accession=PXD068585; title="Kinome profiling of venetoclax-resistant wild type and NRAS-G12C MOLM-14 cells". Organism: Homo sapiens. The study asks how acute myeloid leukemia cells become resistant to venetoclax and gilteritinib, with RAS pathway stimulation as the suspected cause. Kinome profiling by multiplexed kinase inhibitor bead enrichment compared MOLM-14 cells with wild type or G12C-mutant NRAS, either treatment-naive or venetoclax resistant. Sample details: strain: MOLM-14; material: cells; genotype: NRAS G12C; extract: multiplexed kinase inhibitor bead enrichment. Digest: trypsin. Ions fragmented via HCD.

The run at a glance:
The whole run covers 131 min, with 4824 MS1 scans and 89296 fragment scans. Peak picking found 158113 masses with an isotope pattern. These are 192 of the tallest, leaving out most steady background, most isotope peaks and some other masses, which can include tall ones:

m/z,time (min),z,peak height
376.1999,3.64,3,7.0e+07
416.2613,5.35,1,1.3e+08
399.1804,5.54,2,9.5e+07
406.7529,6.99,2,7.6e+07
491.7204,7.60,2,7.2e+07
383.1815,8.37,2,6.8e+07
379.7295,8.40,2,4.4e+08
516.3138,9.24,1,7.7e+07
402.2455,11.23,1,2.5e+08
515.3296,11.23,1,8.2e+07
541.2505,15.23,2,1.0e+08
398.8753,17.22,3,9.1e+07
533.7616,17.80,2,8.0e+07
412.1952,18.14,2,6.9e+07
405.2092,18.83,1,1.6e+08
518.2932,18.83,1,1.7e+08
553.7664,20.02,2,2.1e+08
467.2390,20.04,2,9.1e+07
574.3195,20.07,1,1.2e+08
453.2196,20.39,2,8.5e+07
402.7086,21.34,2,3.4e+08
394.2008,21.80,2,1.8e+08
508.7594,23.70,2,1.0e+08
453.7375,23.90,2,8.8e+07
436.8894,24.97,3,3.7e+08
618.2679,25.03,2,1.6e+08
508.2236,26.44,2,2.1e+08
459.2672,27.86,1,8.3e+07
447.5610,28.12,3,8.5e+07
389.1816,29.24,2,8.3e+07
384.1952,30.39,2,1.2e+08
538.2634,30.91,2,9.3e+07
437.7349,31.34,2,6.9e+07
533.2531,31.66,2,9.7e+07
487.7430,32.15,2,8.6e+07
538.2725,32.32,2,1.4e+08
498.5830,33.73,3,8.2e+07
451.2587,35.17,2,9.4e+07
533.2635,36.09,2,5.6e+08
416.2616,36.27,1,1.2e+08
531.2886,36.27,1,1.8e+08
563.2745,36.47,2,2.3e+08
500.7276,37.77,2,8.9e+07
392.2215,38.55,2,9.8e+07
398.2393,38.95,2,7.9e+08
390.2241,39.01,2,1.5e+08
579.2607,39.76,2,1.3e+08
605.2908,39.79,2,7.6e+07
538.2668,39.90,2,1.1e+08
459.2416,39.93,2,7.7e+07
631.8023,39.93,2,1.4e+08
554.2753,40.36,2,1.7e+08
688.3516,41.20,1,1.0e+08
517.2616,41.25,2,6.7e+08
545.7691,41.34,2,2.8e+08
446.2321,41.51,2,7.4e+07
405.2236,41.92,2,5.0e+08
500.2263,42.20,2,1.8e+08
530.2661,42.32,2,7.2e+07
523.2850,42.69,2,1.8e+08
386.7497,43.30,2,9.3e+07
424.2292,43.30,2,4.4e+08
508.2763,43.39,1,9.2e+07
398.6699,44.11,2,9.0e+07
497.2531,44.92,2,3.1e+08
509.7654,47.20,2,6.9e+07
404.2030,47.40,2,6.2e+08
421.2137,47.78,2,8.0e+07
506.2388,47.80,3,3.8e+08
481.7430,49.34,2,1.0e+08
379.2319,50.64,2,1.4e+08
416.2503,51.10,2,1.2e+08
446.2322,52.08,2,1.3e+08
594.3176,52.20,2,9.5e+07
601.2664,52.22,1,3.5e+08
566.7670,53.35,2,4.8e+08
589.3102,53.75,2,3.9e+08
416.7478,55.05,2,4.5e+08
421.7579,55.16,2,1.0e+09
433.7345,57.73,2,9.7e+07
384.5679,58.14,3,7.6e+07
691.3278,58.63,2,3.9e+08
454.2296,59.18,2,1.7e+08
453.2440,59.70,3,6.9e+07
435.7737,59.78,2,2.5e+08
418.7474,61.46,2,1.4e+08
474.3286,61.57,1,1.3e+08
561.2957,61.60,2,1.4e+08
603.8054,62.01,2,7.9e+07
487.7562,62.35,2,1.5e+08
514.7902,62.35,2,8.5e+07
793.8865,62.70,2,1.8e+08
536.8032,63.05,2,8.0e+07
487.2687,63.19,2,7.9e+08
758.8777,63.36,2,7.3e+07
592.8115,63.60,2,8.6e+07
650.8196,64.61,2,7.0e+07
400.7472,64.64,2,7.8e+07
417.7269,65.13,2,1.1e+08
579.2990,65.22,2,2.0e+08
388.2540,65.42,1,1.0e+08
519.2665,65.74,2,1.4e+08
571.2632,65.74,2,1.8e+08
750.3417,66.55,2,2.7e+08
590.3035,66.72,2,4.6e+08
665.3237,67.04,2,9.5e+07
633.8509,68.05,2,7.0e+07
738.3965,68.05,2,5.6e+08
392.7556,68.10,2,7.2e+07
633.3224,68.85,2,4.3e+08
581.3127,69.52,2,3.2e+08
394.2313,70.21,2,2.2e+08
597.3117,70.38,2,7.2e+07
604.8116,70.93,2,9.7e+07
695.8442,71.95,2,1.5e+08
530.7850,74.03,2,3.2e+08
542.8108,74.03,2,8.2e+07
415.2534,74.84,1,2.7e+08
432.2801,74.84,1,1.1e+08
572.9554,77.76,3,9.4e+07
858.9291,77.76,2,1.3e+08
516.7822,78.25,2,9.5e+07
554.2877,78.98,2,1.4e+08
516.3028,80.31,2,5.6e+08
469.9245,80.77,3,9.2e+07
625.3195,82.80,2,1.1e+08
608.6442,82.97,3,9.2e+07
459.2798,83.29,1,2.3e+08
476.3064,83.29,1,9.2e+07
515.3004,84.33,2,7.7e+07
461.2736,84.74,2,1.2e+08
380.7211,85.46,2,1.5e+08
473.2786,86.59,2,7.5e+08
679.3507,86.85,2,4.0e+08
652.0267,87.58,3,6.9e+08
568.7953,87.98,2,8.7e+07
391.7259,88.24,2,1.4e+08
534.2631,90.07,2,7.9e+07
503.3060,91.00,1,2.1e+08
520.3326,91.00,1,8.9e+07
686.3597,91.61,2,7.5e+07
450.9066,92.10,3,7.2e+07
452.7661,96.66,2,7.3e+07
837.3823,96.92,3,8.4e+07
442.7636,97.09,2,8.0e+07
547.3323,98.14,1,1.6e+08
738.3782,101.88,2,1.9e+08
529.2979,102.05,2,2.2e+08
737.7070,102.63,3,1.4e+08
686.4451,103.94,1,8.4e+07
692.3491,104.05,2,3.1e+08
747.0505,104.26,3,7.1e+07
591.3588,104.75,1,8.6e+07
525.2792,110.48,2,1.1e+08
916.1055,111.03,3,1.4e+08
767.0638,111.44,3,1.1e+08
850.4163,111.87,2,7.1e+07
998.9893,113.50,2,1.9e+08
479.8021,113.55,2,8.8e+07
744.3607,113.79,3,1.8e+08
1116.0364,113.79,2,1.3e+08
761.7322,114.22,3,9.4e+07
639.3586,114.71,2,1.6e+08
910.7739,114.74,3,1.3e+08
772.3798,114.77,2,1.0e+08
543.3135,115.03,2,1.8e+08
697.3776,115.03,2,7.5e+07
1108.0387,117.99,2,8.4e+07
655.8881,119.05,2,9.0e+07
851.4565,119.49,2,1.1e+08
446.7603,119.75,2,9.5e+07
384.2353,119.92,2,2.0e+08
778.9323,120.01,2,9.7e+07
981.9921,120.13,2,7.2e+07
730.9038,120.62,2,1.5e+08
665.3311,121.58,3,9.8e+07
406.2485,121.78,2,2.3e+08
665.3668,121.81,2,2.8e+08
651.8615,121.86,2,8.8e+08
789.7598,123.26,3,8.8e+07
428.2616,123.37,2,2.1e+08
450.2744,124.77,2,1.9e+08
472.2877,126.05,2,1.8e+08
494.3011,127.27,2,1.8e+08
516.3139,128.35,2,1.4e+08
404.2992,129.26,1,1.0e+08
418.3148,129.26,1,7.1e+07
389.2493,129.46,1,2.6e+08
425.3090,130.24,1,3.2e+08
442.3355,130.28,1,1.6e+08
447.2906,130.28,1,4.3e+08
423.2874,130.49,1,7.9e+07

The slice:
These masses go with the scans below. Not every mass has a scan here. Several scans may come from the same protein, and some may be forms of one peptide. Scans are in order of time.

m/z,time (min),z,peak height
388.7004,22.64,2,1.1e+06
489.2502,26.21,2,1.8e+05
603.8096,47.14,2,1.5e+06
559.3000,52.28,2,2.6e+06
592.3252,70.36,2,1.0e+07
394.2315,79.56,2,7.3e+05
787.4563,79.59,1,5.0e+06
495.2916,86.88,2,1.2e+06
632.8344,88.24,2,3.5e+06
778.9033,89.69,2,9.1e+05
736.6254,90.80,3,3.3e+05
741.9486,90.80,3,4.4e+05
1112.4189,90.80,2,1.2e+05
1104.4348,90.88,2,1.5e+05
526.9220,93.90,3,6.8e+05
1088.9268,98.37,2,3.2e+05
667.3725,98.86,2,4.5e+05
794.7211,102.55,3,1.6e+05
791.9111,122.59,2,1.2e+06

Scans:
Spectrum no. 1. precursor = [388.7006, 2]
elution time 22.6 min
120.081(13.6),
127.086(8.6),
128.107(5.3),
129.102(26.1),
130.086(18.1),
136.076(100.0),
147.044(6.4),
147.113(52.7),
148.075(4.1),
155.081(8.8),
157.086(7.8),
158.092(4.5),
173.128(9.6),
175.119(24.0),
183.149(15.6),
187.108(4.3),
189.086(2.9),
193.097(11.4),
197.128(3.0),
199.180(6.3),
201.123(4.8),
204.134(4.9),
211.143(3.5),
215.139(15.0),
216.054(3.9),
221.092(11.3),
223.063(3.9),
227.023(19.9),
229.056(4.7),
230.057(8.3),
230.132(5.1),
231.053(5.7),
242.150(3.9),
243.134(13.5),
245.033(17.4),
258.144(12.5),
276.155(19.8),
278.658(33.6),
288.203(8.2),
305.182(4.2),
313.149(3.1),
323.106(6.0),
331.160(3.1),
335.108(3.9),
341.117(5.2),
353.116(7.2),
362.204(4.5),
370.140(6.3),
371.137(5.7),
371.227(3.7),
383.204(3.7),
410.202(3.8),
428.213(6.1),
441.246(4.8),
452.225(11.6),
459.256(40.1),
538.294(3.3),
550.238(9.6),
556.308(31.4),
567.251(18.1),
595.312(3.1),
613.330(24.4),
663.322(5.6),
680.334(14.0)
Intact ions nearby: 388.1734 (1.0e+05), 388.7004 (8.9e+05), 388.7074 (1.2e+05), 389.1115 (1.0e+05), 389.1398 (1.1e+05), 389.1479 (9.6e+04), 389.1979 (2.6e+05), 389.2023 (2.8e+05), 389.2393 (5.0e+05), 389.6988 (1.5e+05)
Matches:
1. YGPPGTGK: 99%
Fragment annotation: 127.086 -> internal GP-CO, 129.102 -> y1-H2O, 130.086 -> y1-NH3, 136.076 -> Imm-Y, 147.113 -> y1, 155.081 -> internal GP, 187.108 -> y2-NH3, 193.097 -> a2, 204.134 -> y2, 221.092 -> b2, 230.132 -> y5^2+, 278.658 -> y6^2+, 305.182 -> y3, 313.149 -> internal PGTG, 362.204 -> y4, 410.202 -> internal PPGTG, 441.246 -> y5-H2O, 459.256 -> y5, 538.294 -> y6-H2O, 556.308 -> y6, 613.330 -> y7

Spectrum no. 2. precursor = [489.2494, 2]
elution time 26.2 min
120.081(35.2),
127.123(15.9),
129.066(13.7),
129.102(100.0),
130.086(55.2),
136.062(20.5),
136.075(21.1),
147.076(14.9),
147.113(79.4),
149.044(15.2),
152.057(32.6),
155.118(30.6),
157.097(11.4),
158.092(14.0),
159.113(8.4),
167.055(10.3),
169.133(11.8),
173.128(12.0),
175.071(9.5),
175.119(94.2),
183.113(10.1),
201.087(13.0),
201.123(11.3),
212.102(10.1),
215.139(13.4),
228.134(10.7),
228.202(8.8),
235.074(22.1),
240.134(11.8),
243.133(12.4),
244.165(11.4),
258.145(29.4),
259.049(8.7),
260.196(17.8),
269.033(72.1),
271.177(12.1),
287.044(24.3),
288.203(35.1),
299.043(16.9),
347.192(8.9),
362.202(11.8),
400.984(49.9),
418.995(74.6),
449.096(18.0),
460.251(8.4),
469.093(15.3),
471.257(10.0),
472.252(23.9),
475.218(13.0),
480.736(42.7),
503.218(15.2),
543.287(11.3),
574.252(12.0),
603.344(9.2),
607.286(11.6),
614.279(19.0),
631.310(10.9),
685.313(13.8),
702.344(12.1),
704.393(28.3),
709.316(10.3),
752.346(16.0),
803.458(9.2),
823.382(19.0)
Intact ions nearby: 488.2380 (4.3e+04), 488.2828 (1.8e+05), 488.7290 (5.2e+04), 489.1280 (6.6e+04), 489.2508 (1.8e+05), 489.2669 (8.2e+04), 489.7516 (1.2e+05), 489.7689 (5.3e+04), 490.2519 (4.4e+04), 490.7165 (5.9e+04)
Matches:
1. (+26.02)-KAFEEAEK: 90%
Fragment annotation: 120.081 -> Imm-F, 127.123 -> a1, 129.102 -> y1-H2O, 130.086 -> y1-NH3, 147.113 -> y1, 155.118 -> b1, 258.145 -> y2-H2O, 347.192 -> y3, 480.736 -> p-NH3^2+, 614.279 -> b5-NH3, 631.310 -> b5, 685.313 -> b6-NH3, 702.344 -> b6, 752.346 -> y6, 823.382 -> y7

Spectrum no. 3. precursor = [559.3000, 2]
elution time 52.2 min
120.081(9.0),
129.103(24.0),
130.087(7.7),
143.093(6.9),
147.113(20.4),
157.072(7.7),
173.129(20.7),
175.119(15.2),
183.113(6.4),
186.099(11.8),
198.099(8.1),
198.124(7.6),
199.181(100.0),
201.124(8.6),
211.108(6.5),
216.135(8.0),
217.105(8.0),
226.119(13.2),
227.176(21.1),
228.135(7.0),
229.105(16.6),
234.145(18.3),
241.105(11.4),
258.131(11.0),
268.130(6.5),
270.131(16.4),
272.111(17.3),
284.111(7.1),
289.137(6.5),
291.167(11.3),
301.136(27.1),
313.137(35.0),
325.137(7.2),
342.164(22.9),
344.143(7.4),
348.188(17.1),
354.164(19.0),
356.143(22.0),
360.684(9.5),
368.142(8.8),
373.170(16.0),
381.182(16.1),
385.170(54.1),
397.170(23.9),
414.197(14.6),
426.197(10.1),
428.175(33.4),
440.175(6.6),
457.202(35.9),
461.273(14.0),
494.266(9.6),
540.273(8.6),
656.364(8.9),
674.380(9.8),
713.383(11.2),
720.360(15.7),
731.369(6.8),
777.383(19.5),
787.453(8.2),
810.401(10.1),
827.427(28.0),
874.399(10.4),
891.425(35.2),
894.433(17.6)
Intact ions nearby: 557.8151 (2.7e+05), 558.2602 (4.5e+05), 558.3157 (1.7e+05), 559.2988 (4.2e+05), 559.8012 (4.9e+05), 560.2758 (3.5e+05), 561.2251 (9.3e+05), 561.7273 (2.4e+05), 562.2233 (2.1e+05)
Matches:
1. LINGPEIM(+15.99)SK: 99%
Fragment annotation: 129.103 -> y1-H2O, 130.087 -> y1-NH3, 147.113 -> y1, 199.181 -> a2, 216.135 -> y2-H2O, 227.176 -> b2, 234.145 -> y2, 360.684 -> y6^2+, 381.182 -> y3, 494.266 -> y4, 656.364 -> y6-CH4SO, 713.383 -> y7-CH4SO, 720.360 -> y6, 777.383 -> y7, 827.427 -> y8-CH4SO, 874.399 -> y8-NH3, 891.425 -> y8

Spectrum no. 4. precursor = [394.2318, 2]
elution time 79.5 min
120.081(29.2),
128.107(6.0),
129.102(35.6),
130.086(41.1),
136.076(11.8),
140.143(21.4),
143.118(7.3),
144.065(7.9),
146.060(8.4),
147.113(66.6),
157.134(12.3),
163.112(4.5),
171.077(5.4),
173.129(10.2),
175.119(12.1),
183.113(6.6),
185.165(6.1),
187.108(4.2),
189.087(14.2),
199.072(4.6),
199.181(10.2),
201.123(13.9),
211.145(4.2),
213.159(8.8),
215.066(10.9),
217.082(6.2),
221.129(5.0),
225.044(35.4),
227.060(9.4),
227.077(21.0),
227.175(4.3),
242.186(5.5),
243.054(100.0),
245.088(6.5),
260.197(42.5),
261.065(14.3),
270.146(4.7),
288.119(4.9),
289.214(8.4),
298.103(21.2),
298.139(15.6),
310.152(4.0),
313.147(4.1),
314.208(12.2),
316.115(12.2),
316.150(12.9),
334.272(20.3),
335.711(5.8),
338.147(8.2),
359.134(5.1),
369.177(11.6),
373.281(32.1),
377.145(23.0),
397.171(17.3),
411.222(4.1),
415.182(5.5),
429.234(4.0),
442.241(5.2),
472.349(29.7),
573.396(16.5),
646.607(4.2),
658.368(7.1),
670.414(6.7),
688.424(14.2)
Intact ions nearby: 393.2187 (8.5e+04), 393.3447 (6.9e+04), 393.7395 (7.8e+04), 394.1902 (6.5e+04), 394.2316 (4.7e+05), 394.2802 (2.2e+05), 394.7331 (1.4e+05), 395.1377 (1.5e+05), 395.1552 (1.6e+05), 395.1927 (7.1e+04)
Matches:
1. (+42.01)-GDTVLLK: 90%
Fragment annotation: 129.102 -> y1-H2O, 130.086 -> y1-NH3, 147.113 -> y1, 215.066 -> b2, 242.186 -> y2-H2O, 260.197 -> y2, 288.119 -> a3, 298.103 -> b3-H2O, 298.139 -> internal DTV-H2O, 314.208 -> internal TVL, 316.115 -> b3, 316.150 -> internal DTV, 335.711 -> y6-H2O^2+, 373.281 -> y3, 397.171 -> b4-H2O, 415.182 -> b4, 429.234 -> internal DTVL, 472.349 -> y4, 573.396 -> y5, 670.414 -> y6-H2O, 688.424 -> y6

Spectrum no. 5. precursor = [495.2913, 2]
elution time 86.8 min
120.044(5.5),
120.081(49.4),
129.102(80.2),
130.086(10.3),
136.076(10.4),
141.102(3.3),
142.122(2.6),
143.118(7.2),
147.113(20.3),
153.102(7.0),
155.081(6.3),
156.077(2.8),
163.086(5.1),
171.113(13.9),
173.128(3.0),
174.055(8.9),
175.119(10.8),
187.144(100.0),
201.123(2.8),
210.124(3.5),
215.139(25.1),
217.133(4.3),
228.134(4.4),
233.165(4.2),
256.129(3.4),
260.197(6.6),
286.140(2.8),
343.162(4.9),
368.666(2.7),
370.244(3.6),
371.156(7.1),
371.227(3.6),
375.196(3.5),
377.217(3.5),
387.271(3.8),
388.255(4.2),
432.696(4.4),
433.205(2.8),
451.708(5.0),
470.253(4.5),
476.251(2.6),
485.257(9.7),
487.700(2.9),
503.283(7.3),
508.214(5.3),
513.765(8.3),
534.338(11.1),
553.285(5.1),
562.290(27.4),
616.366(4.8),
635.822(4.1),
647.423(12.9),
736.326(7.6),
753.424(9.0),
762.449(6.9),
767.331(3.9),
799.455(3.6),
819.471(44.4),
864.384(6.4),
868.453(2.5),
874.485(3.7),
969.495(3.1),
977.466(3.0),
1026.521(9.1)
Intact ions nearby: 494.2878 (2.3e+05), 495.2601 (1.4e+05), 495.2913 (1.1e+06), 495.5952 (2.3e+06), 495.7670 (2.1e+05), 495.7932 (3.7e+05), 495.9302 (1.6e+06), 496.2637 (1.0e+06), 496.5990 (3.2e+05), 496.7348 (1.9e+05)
Matches:
1. (+42.01)-KGDIFLVR: 90%
Fragment annotation: 120.081 -> Imm-F, 143.118 -> a1, 171.113 -> b1, 175.119 -> y1, 210.124 -> b2-H2O, 228.134 -> b2, 286.140 -> internal GDI, 343.162 -> b3, 370.244 -> y3-NH3, 387.271 -> y3, 433.205 -> internal GDIF, 534.338 -> y4, 647.423 -> y5, 762.449 -> y6, 819.471 -> y7

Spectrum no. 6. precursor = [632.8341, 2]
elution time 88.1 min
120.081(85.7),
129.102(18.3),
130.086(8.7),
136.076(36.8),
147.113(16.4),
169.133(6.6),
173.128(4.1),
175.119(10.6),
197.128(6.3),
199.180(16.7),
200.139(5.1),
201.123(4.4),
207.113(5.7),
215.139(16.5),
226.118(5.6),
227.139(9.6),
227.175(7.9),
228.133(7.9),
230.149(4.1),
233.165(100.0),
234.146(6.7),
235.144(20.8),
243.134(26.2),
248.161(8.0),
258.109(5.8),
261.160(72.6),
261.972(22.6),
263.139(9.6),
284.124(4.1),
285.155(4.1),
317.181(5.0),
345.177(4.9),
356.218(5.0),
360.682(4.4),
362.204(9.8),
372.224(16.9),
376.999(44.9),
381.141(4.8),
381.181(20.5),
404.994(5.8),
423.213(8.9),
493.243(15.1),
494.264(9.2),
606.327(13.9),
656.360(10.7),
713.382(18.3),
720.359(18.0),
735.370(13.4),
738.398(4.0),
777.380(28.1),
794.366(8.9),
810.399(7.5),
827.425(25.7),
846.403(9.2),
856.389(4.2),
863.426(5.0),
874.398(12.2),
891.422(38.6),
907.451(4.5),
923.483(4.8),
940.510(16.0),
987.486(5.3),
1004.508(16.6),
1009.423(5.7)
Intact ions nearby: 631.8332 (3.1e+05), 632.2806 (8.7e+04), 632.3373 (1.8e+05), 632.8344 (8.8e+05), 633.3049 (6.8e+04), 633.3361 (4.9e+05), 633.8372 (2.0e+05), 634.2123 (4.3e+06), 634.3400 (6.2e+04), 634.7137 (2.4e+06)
Relative to scan 3, the neutral mass is about 147.07 Da heavier. Recurring here: that scan's y1, y2, y3, y4, y6, y6^2+, y7 and y8.
Matches:
1. FLINGPEIM(+15.99)SK: 99%
Fragment annotation: 120.081 -> Imm-F, 129.102 -> y1-H2O, 130.086 -> y1-NH3, 147.113 -> y1, 199.180 -> internal LI-CO, 200.139 -> internal IN-CO, 215.139 -> internal EI-CO, 227.175 -> internal LI, 228.133 -> internal IN, 233.165 -> a2, 234.146 -> y2, 243.134 -> internal EI, 261.160 -> b2, 284.124 -> internal GPE, 285.155 -> internal ING, 317.181 -> y3-CH4SO, 360.682 -> y6^2+, 381.181 -> y3, 494.264 -> y4, 656.360 -> y6-CH4SO, 713.382 -> y7-CH4SO, 720.359 -> y6, 777.380 -> y7, 827.425 -> y8-CH4SO, 874.398 -> y8-NH3, 891.422 -> y8, 940.510 -> y9-CH4SO, 987.486 -> y9-NH3, 1004.508 -> y9

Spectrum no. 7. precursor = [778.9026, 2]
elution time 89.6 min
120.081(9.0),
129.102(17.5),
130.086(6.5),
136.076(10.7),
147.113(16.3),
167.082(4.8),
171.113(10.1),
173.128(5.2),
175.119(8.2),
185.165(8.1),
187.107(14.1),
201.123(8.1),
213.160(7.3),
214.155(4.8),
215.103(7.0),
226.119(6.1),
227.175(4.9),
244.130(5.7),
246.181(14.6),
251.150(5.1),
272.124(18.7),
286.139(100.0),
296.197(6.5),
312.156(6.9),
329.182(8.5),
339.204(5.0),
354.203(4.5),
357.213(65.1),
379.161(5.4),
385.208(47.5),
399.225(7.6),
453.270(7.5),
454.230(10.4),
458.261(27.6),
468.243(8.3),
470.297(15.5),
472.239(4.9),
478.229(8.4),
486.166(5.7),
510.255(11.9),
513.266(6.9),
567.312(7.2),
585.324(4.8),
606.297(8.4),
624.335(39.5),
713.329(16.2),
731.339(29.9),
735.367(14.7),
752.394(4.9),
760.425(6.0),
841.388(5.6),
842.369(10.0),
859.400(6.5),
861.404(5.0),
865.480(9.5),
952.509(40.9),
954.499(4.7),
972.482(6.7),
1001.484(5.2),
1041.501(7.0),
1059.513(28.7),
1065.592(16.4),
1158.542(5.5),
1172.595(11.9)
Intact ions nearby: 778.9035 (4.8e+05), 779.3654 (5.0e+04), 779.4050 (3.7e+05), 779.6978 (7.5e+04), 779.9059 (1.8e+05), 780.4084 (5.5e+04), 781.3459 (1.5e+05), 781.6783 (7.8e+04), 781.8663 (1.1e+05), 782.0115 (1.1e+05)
Matches:
1. LGDVISIQP(+15.99)C(+57.02)PDVK: 90%
Fragment annotation: 129.102 -> y1-H2O, 130.086 -> y1-NH3, 147.113 -> y1, 171.113 -> b2, 173.128 -> internal IS-CO, 185.165 -> internal VI-CO, 187.107 -> internal DV-CO, 201.123 -> internal IS, 213.160 -> internal VI, 215.103 -> internal DV, 246.181 -> y2, 272.124 -> internal GDV, 286.139 -> b3, 312.156 -> internal PDV, 329.182 -> internal SIQ, 357.213 -> a4, 385.208 -> b4, 458.261 -> y4, 478.229 -> y8-NH3^2+, 486.166 -> internal P(+15.99)C(+57.02)PD, 567.312 -> b6-H2O, 585.324 -> b6, 713.329 -> y6-H2O, 731.339 -> y6, 841.388 -> y7-H2O, 842.369 -> y7-NH3, 859.400 -> y7, 972.482 -> y8, 1041.501 -> y9-H2O, 1059.513 -> y9, 1172.595 -> y10

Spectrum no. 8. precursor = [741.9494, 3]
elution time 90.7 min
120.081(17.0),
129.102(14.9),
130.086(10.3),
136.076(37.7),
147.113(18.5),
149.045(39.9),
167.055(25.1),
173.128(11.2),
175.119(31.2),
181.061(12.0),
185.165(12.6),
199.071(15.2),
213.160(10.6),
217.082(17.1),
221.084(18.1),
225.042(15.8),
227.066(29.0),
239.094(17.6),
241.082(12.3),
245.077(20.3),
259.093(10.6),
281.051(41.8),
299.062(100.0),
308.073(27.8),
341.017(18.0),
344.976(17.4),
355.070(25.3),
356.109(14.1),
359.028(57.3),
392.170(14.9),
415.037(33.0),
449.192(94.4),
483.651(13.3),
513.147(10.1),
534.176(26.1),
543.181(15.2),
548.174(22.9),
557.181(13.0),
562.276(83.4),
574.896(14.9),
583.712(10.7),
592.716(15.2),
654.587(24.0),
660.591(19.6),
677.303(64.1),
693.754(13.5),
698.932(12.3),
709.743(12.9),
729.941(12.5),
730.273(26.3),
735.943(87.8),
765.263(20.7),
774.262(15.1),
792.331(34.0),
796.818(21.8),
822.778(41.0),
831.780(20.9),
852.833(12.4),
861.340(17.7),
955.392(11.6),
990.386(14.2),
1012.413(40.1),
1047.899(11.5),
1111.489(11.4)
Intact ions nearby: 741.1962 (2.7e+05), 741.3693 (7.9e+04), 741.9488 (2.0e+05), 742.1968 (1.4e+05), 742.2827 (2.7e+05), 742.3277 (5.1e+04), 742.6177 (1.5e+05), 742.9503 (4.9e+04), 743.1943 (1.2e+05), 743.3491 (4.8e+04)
Matches:
1. EDEEESLNEVGYDDIGGC(+57.02)R + a calcium ion in place of two protons (+37.947 Da) (site open): 90%
Fragment annotation: 136.076 -> Imm-Y, 175.119 -> y1, 217.082 -> a2, 227.066 -> b2-H2O, 241.082 -> internal EE-H2O, 245.077 -> b2, 259.093 -> internal EE, 356.109 -> b3-H2O, 392.170 -> y3, 449.192 -> y4, 562.276 -> y5, 660.591 -> y17^3+, 677.303 -> y6, 698.932 -> y18^3+, 735.943 -> p-H2O^3+, 792.331 -> y7, 796.818 -> y14^2+, 852.833 -> y15-NH3^2+, 861.340 -> y15^2+, 955.392 -> y8, 990.386 -> y17^2+, 1012.413 -> y9, 1047.899 -> y18^2+, 1111.489 -> y10

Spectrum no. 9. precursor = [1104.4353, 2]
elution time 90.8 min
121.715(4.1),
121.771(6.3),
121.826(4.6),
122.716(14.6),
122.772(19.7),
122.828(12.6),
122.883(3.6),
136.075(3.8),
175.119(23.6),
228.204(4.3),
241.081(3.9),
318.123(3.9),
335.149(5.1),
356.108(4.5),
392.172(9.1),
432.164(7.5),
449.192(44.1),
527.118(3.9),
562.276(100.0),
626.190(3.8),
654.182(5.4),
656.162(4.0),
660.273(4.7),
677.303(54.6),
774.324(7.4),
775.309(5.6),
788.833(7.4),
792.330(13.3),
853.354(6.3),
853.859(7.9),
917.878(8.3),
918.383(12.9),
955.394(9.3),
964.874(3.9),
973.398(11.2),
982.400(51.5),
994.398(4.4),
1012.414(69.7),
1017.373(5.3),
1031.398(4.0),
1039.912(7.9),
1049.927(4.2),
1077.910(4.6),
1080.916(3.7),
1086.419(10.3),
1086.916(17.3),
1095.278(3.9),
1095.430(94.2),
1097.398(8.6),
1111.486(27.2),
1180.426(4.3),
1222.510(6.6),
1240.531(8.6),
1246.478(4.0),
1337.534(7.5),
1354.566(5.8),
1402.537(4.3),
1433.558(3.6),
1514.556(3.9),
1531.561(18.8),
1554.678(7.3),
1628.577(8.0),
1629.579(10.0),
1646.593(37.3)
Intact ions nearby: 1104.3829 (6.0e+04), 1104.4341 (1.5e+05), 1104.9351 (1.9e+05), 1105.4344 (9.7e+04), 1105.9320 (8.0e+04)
Against scan 8, the neutral mass is about 15.97 Da lighter. Recurring here: scan 8's y3, y4, y5, y6, y7, y8, y9 and y10. Moved by the same mass, divided by the ion's charge: that scan's y17^2+ to 982.400, y18^2+ to 1039.912.
Matches:
1. EDEEESLNEVGYDDIGGC(+57.02)R with a sodium ion in place of a proton (+21.982 Da) (unlocalised): 90%
Fragment annotation: 136.075 -> Imm-Y, 175.119 -> y1, 318.123 -> y2-NH3, 335.149 -> y2, 356.108 -> b3-H2O, 392.172 -> y3, 432.164 -> y4-NH3, 449.192 -> y4, 562.276 -> y5, 626.190 -> a5, 654.182 -> b5, 660.273 -> y6-NH3, 677.303 -> y6, 774.324 -> y7-H2O, 775.309 -> y7-NH3, 792.330 -> y7, 917.878 -> y16^2+, 918.383 -> y16^2+ iso1, 955.394 -> y8, 973.398 -> y17-H2O^2+, 982.400 -> y17^2+, 994.398 -> y9-H2O, 1012.414 -> y9, 1031.398 -> y18-NH3^2+, 1039.912 -> y18^2+, 1095.430 -> p-H2O^2+, 1111.486 -> y10, 1222.510 -> y11-H2O, 1240.531 -> y11, 1337.534 -> y12-NH3, 1354.566 -> y12, 1531.561 -> b13, 1554.678 -> y14, 1628.577 -> b14-H2O, 1629.579 -> b14-NH3, 1646.593 -> b14

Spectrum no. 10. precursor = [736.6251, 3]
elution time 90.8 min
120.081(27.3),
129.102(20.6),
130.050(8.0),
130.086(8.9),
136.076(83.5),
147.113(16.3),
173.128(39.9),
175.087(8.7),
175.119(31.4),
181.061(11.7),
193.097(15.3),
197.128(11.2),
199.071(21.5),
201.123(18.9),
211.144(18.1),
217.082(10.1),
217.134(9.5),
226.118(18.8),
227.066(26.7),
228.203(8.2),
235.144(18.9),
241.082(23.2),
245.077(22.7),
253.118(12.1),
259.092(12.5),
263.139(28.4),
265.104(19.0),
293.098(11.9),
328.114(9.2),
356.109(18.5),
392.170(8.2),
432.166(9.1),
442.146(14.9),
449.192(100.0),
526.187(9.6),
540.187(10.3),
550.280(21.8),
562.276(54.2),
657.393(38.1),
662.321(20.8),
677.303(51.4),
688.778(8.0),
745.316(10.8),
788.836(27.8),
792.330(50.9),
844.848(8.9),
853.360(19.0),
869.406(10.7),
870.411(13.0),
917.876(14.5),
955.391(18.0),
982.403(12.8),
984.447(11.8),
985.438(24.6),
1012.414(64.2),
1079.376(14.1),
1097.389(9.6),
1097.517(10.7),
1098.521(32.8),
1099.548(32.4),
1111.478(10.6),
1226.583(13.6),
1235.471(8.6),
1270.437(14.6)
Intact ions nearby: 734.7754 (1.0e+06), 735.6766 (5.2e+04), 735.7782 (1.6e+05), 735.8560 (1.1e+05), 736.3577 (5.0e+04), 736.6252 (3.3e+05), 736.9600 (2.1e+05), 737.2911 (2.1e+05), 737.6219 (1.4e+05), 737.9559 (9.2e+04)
The same neutral mass as scan 9, at another charge and at about the same time. A modification may sit on another residue here, which would move the fragments between the two sites. Recurring here: scan 9's y5, y6, y7, y8, y9, y10, y16^2+ and y17^2+.
Matches:
1. EDEEESLNEVGYDDIGGC(+57.02)R and a sodium ion in place of a proton (+21.982 Da), position not fixed by the fragments: 90%
Fragment annotation: 136.076 -> Imm-Y, 173.128 -> internal SL-CO, 175.119 -> y1, 201.123 -> internal SL, 217.082 -> a2, 227.066 -> b2-H2O, 241.082 -> internal EE-H2O, 245.077 -> b2, 259.092 -> internal EE, 356.109 -> b3-H2O, 392.170 -> y3, 432.166 -> y4-NH3, 449.192 -> y4, 562.276 -> y5, 677.303 -> y6, 688.778 -> y12^2+, 745.316 -> y13^2+, 788.836 -> y14^2+, 792.330 -> y7, 844.848 -> y15-NH3^2+, 853.360 -> y15^2+, 917.876 -> y16^2+, 955.391 -> y8, 982.403 -> y17^2+, 1012.414 -> y9, 1079.376 -> b9-H2O, 1097.389 -> b9, 1111.478 -> y10, 1235.471 -> b11-H2O

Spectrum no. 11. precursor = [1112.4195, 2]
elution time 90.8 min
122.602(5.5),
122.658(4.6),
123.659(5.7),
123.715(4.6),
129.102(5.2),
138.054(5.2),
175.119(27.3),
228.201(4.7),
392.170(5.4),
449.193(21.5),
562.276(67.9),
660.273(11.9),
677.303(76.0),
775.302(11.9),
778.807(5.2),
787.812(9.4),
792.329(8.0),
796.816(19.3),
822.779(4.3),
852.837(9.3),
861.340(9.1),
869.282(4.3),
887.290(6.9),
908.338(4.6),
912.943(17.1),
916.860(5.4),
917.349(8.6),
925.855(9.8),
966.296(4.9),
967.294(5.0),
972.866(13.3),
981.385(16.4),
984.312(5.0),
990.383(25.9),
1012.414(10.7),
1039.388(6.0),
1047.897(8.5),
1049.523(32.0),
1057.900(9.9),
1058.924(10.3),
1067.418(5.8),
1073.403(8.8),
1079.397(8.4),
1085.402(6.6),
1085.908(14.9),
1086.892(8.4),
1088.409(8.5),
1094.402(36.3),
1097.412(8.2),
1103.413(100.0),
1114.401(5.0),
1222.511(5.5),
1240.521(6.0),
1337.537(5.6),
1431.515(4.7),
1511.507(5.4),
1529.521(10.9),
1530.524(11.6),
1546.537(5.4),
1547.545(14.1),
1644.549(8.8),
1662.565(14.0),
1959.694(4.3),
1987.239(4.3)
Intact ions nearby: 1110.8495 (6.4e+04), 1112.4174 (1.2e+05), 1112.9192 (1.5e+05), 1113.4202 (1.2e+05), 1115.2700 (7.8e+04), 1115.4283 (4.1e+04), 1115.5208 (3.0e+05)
Matches: none found

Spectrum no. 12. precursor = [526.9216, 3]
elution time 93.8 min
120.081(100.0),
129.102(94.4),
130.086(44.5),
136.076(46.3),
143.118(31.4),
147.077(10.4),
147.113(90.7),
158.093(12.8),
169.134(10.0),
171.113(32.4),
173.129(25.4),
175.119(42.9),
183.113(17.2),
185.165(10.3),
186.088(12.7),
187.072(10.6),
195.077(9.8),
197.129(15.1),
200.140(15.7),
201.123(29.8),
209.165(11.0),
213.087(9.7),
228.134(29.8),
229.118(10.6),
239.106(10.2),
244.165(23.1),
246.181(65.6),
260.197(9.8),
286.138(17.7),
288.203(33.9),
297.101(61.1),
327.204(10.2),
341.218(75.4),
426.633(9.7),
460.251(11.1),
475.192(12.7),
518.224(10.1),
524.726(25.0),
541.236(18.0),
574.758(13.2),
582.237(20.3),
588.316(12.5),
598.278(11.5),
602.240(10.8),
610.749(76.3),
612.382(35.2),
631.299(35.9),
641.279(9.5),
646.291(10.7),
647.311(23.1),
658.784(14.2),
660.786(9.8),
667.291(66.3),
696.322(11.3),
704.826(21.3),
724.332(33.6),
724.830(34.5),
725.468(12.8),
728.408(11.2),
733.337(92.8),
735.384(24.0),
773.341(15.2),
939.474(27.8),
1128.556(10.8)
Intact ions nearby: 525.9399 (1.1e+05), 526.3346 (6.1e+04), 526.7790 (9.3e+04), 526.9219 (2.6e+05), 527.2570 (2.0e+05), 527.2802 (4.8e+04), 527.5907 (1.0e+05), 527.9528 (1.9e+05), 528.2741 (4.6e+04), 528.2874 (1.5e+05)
Matches:
1. LGDVISIQPC(+57.02)PDVK and a calcium ion in place of two protons (+37.947 Da), position not fixed by the fragments: 40%
2. something unlisted: 60%
Fragment annotation: 129.102 -> y1-H2O, 130.086 -> y1-NH3, 143.118 -> a2, 147.113 -> y1, 171.113 -> b2, 246.181 -> y2, 286.138 -> b3, 541.236 -> y9^2+, 647.311 -> y11^2+, 704.826 -> y12^2+, 724.332 -> y13-H2O^2+, 724.830 -> y13-NH3^2+, 733.337 -> y13^2+

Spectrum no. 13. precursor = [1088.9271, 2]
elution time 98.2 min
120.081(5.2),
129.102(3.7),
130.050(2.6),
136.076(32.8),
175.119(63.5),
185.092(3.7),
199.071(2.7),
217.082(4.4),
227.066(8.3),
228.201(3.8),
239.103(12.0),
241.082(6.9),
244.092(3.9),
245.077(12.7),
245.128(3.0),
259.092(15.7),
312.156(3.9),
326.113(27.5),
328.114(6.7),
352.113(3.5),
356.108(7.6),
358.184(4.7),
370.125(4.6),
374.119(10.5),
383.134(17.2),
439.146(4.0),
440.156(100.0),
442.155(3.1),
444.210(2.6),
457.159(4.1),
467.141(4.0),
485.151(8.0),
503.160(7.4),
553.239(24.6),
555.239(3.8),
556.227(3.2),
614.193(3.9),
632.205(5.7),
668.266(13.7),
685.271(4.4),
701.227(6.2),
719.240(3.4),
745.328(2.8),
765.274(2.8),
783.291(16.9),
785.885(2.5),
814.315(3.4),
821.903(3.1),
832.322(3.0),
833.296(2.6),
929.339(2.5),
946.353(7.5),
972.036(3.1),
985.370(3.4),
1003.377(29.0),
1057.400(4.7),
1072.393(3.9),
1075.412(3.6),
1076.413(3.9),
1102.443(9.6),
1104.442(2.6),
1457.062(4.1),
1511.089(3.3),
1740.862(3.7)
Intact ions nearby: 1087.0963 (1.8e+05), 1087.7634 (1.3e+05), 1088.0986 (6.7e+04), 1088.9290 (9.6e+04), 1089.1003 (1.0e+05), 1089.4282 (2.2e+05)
Matches:
1. EDEEESLNEVGYDDIGGC(+47.98)R: 90%
Fragment annotation: 136.076 -> Imm-Y, 175.119 -> y1, 217.082 -> a2, 227.066 -> b2-H2O, 241.082 -> internal EE-H2O, 244.092 -> internal NE, 245.077 -> b2, 259.092 -> internal EE, 326.113 -> y2, 356.108 -> b3-H2O, 374.119 -> b3, 383.134 -> y3, 440.156 -> y4, 444.210 -> internal ESLN, 485.151 -> b4-H2O, 503.160 -> b4, 553.239 -> y5, 614.193 -> b5-H2O, 632.205 -> b5, 668.266 -> y6, 701.227 -> b6-H2O, 719.240 -> b6, 783.291 -> y7, 814.315 -> b7-H2O, 832.322 -> b7, 929.339 -> b8-NH3, 946.353 -> b8, 985.370 -> y9-H2O, 1003.377 -> y9, 1057.400 -> b9-H2O, 1075.412 -> b9, 1076.413 -> b9 iso1, 1102.443 -> y10

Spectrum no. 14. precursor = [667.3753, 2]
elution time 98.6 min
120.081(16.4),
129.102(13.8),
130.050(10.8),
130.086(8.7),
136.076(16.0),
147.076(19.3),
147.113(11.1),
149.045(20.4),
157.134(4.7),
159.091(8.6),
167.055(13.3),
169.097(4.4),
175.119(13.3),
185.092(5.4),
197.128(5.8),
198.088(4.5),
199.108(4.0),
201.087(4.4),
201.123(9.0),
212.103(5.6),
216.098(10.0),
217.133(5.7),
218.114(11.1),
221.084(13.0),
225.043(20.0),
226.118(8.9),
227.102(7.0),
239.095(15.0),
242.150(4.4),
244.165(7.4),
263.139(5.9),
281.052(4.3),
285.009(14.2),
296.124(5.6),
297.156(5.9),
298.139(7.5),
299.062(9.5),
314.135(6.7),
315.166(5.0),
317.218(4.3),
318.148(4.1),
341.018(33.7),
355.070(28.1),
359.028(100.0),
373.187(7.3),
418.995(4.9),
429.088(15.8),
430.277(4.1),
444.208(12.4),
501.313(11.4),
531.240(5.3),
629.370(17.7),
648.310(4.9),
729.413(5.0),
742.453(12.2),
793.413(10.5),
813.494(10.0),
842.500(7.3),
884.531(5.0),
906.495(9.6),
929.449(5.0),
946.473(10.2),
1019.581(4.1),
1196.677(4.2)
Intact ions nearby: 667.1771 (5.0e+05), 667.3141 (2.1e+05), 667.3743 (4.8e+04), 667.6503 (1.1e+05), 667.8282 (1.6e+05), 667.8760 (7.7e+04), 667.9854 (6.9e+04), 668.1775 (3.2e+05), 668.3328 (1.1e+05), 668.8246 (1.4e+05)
Matches:
1. VSQLLTLM(+15.99)DGLK: 85%
2. something unlisted: 15%
Fragment annotation: 129.102 -> y1-H2O, 130.086 -> y1-NH3, 147.113 -> y1, 169.097 -> b2-H2O, 297.156 -> b3-H2O, 298.139 -> b3-NH3, 315.166 -> b3, 317.218 -> y3, 729.413 -> y7-CH4SO, 793.413 -> y7, 842.500 -> y8-CH4SO, 906.495 -> y8, 1019.581 -> y9

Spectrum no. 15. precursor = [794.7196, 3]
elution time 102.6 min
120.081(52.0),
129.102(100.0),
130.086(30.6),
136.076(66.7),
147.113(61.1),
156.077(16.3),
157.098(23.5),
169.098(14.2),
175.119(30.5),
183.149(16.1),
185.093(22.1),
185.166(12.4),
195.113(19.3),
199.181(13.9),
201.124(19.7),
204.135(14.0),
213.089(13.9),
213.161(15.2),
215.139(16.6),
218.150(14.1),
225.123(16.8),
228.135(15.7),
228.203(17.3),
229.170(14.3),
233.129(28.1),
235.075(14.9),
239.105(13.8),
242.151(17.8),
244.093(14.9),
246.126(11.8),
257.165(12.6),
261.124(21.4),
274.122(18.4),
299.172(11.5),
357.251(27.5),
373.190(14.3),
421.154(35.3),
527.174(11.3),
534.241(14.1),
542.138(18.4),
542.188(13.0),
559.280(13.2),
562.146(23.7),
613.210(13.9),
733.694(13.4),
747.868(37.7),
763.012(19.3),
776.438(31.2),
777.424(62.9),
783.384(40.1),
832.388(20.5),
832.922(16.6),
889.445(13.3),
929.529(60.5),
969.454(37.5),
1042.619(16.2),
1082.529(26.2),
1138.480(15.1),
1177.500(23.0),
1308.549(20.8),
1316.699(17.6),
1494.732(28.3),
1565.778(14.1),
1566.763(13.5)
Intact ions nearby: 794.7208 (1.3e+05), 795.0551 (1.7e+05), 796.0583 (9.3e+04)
Matches:
1. PSPYC(+57.02)IVAPDTVIHC(+57.02)EGEPIK: 98%
Fragment annotation: 129.102 -> y1-H2O, 130.086 -> y1-NH3, 136.076 -> Imm-Y, 147.113 -> y1, 157.098 -> a2, 185.093 -> b2, 357.251 -> y3, 373.190 -> internal C(+57.02)IV, 421.154 -> internal PYC(+57.02), 534.241 -> internal PYC(+57.02)I, 747.868 -> y13^2+, 783.384 -> y14^2+, 832.388 -> y7, 832.922 -> y15^2+, 969.454 -> y8, 1082.529 -> y9, 1494.732 -> y13, 1565.778 -> y14

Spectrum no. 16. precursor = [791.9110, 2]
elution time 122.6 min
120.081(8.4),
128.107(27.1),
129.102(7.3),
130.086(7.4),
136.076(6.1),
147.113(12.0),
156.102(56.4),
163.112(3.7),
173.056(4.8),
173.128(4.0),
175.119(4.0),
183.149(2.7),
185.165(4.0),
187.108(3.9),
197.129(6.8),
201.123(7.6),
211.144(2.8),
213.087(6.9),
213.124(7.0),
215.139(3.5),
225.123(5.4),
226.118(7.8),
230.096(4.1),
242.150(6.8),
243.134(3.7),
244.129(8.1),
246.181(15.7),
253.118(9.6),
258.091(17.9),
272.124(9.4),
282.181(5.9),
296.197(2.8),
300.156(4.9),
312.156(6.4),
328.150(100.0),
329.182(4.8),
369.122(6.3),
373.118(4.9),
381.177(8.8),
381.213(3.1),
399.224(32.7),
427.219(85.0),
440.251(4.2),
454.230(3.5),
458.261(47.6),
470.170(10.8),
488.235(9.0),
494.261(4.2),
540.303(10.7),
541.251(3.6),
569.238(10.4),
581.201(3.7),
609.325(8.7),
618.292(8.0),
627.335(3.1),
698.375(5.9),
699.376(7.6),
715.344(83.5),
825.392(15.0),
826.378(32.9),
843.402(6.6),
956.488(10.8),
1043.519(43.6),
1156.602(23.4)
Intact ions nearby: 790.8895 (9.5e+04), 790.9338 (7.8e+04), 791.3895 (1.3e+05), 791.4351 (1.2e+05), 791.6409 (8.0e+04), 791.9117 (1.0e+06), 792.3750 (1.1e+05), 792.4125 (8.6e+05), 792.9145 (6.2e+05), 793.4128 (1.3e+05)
Relative to scan 7, this peptide measures about 26.02 Da heavier. The peaks in common include scan 7's y1, y2 and y4.
Matches:
1. (+42.01)-LGDVISIQPC(+57.02)PDVK: 90%
Fragment annotation: 128.107 -> a1, 129.102 -> y1-H2O, 130.086 -> y1-NH3, 147.113 -> y1, 156.102 -> b1, 173.056 -> internal GD, 173.128 -> internal IS-CO, 201.123 -> internal IS, 213.087 -> internal PD, 213.124 -> b2, 226.118 -> internal QP, 230.096 -> internal PC(+57.02)-CO, 242.150 -> internal IQ, 246.181 -> y2, 258.091 -> internal PC(+57.02), 272.124 -> internal GDV, 300.156 -> a3, 312.156 -> internal PDV, 328.150 -> b3, 329.182 -> internal SIQ, 373.118 -> internal C(+57.02)PD, 399.224 -> a4, 427.219 -> b4, 440.251 -> y4-H2O, 458.261 -> y4, 470.170 -> internal PC(+57.02)PD, 540.303 -> b5, 569.238 -> internal PC(+57.02)PDV, 609.325 -> b6-H2O, 618.292 -> y5, 627.335 -> b6, 715.344 -> y6, 825.392 -> y7-H2O, 826.378 -> y7-NH3, 843.402 -> y7, 956.488 -> y8, 1043.519 -> y9, 1156.602 -> y10

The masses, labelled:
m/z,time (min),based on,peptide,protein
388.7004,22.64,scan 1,YGPPGTGK,VCP (or a close relative)
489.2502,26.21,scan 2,(+26.02)-KAFEEAEK,VCP
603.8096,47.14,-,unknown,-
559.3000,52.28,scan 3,LINGPEIM(+15.99)SK,VCP
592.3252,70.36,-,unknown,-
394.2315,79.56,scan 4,(+42.01)-GDTVLLK,VCP (or a close relative)
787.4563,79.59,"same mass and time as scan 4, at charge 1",(+42.01)-GDTVLLK,VCP (or a close relative)
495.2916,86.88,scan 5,(+42.01)-KGDIFLVR,VCP
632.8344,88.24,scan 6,FLINGPEIM(+15.99)SK,VCP
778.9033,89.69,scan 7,LGDVISIQP(+15.99)C(+57.02)PDVK,VCP
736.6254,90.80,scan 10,EDEEESLNEVGYDDIGGC(+57.02)R with a sodium ion in place of a proton (+21.982 Da) (unlocalised),VCP
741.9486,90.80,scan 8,"EDEEESLNEVGYDDIGGC(+57.02)R and a calcium ion in place of two protons (+37.947 Da), position not fixed by the fragments",VCP
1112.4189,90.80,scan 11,unknown,-
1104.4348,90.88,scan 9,EDEEESLNEVGYDDIGGC(+57.02)R with a sodium ion in place of a proton (+21.982 Da); the site is not settled,VCP
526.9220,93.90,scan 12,"LGDVISIQPC(+57.02)PDVK and a calcium ion in place of two protons (+37.947 Da), position not fixed by the fragments (only a guess)","VCP, if the peptide is right"
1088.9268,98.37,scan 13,EDEEESLNEVGYDDIGGC(+47.98)R,VCP
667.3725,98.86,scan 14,VSQLLTLM(+15.99)DGLK,VCP
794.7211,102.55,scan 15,PSPYC(+57.02)IVAPDTVIHC(+57.02)EGEPIK,VCP
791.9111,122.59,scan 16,(+42.01)-LGDVISIQPC(+57.02)PDVK,VCP

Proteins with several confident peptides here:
- Scans 1, 2, 3, 4, 5, 6, 7, 8, 9, 10, 13, 14, 15 and 16: 10 peptides of Transitional endoplasmic reticulum ATPase (VCP, P55072). These scans cover residues 54-60, 96-109, 148-155, 170-190, 192-210, 244-251, 267-277, 288-295 and 325-336 of its 806 residues. 2 of the peptides could also come from a close relative. Scan 12 may belong here too.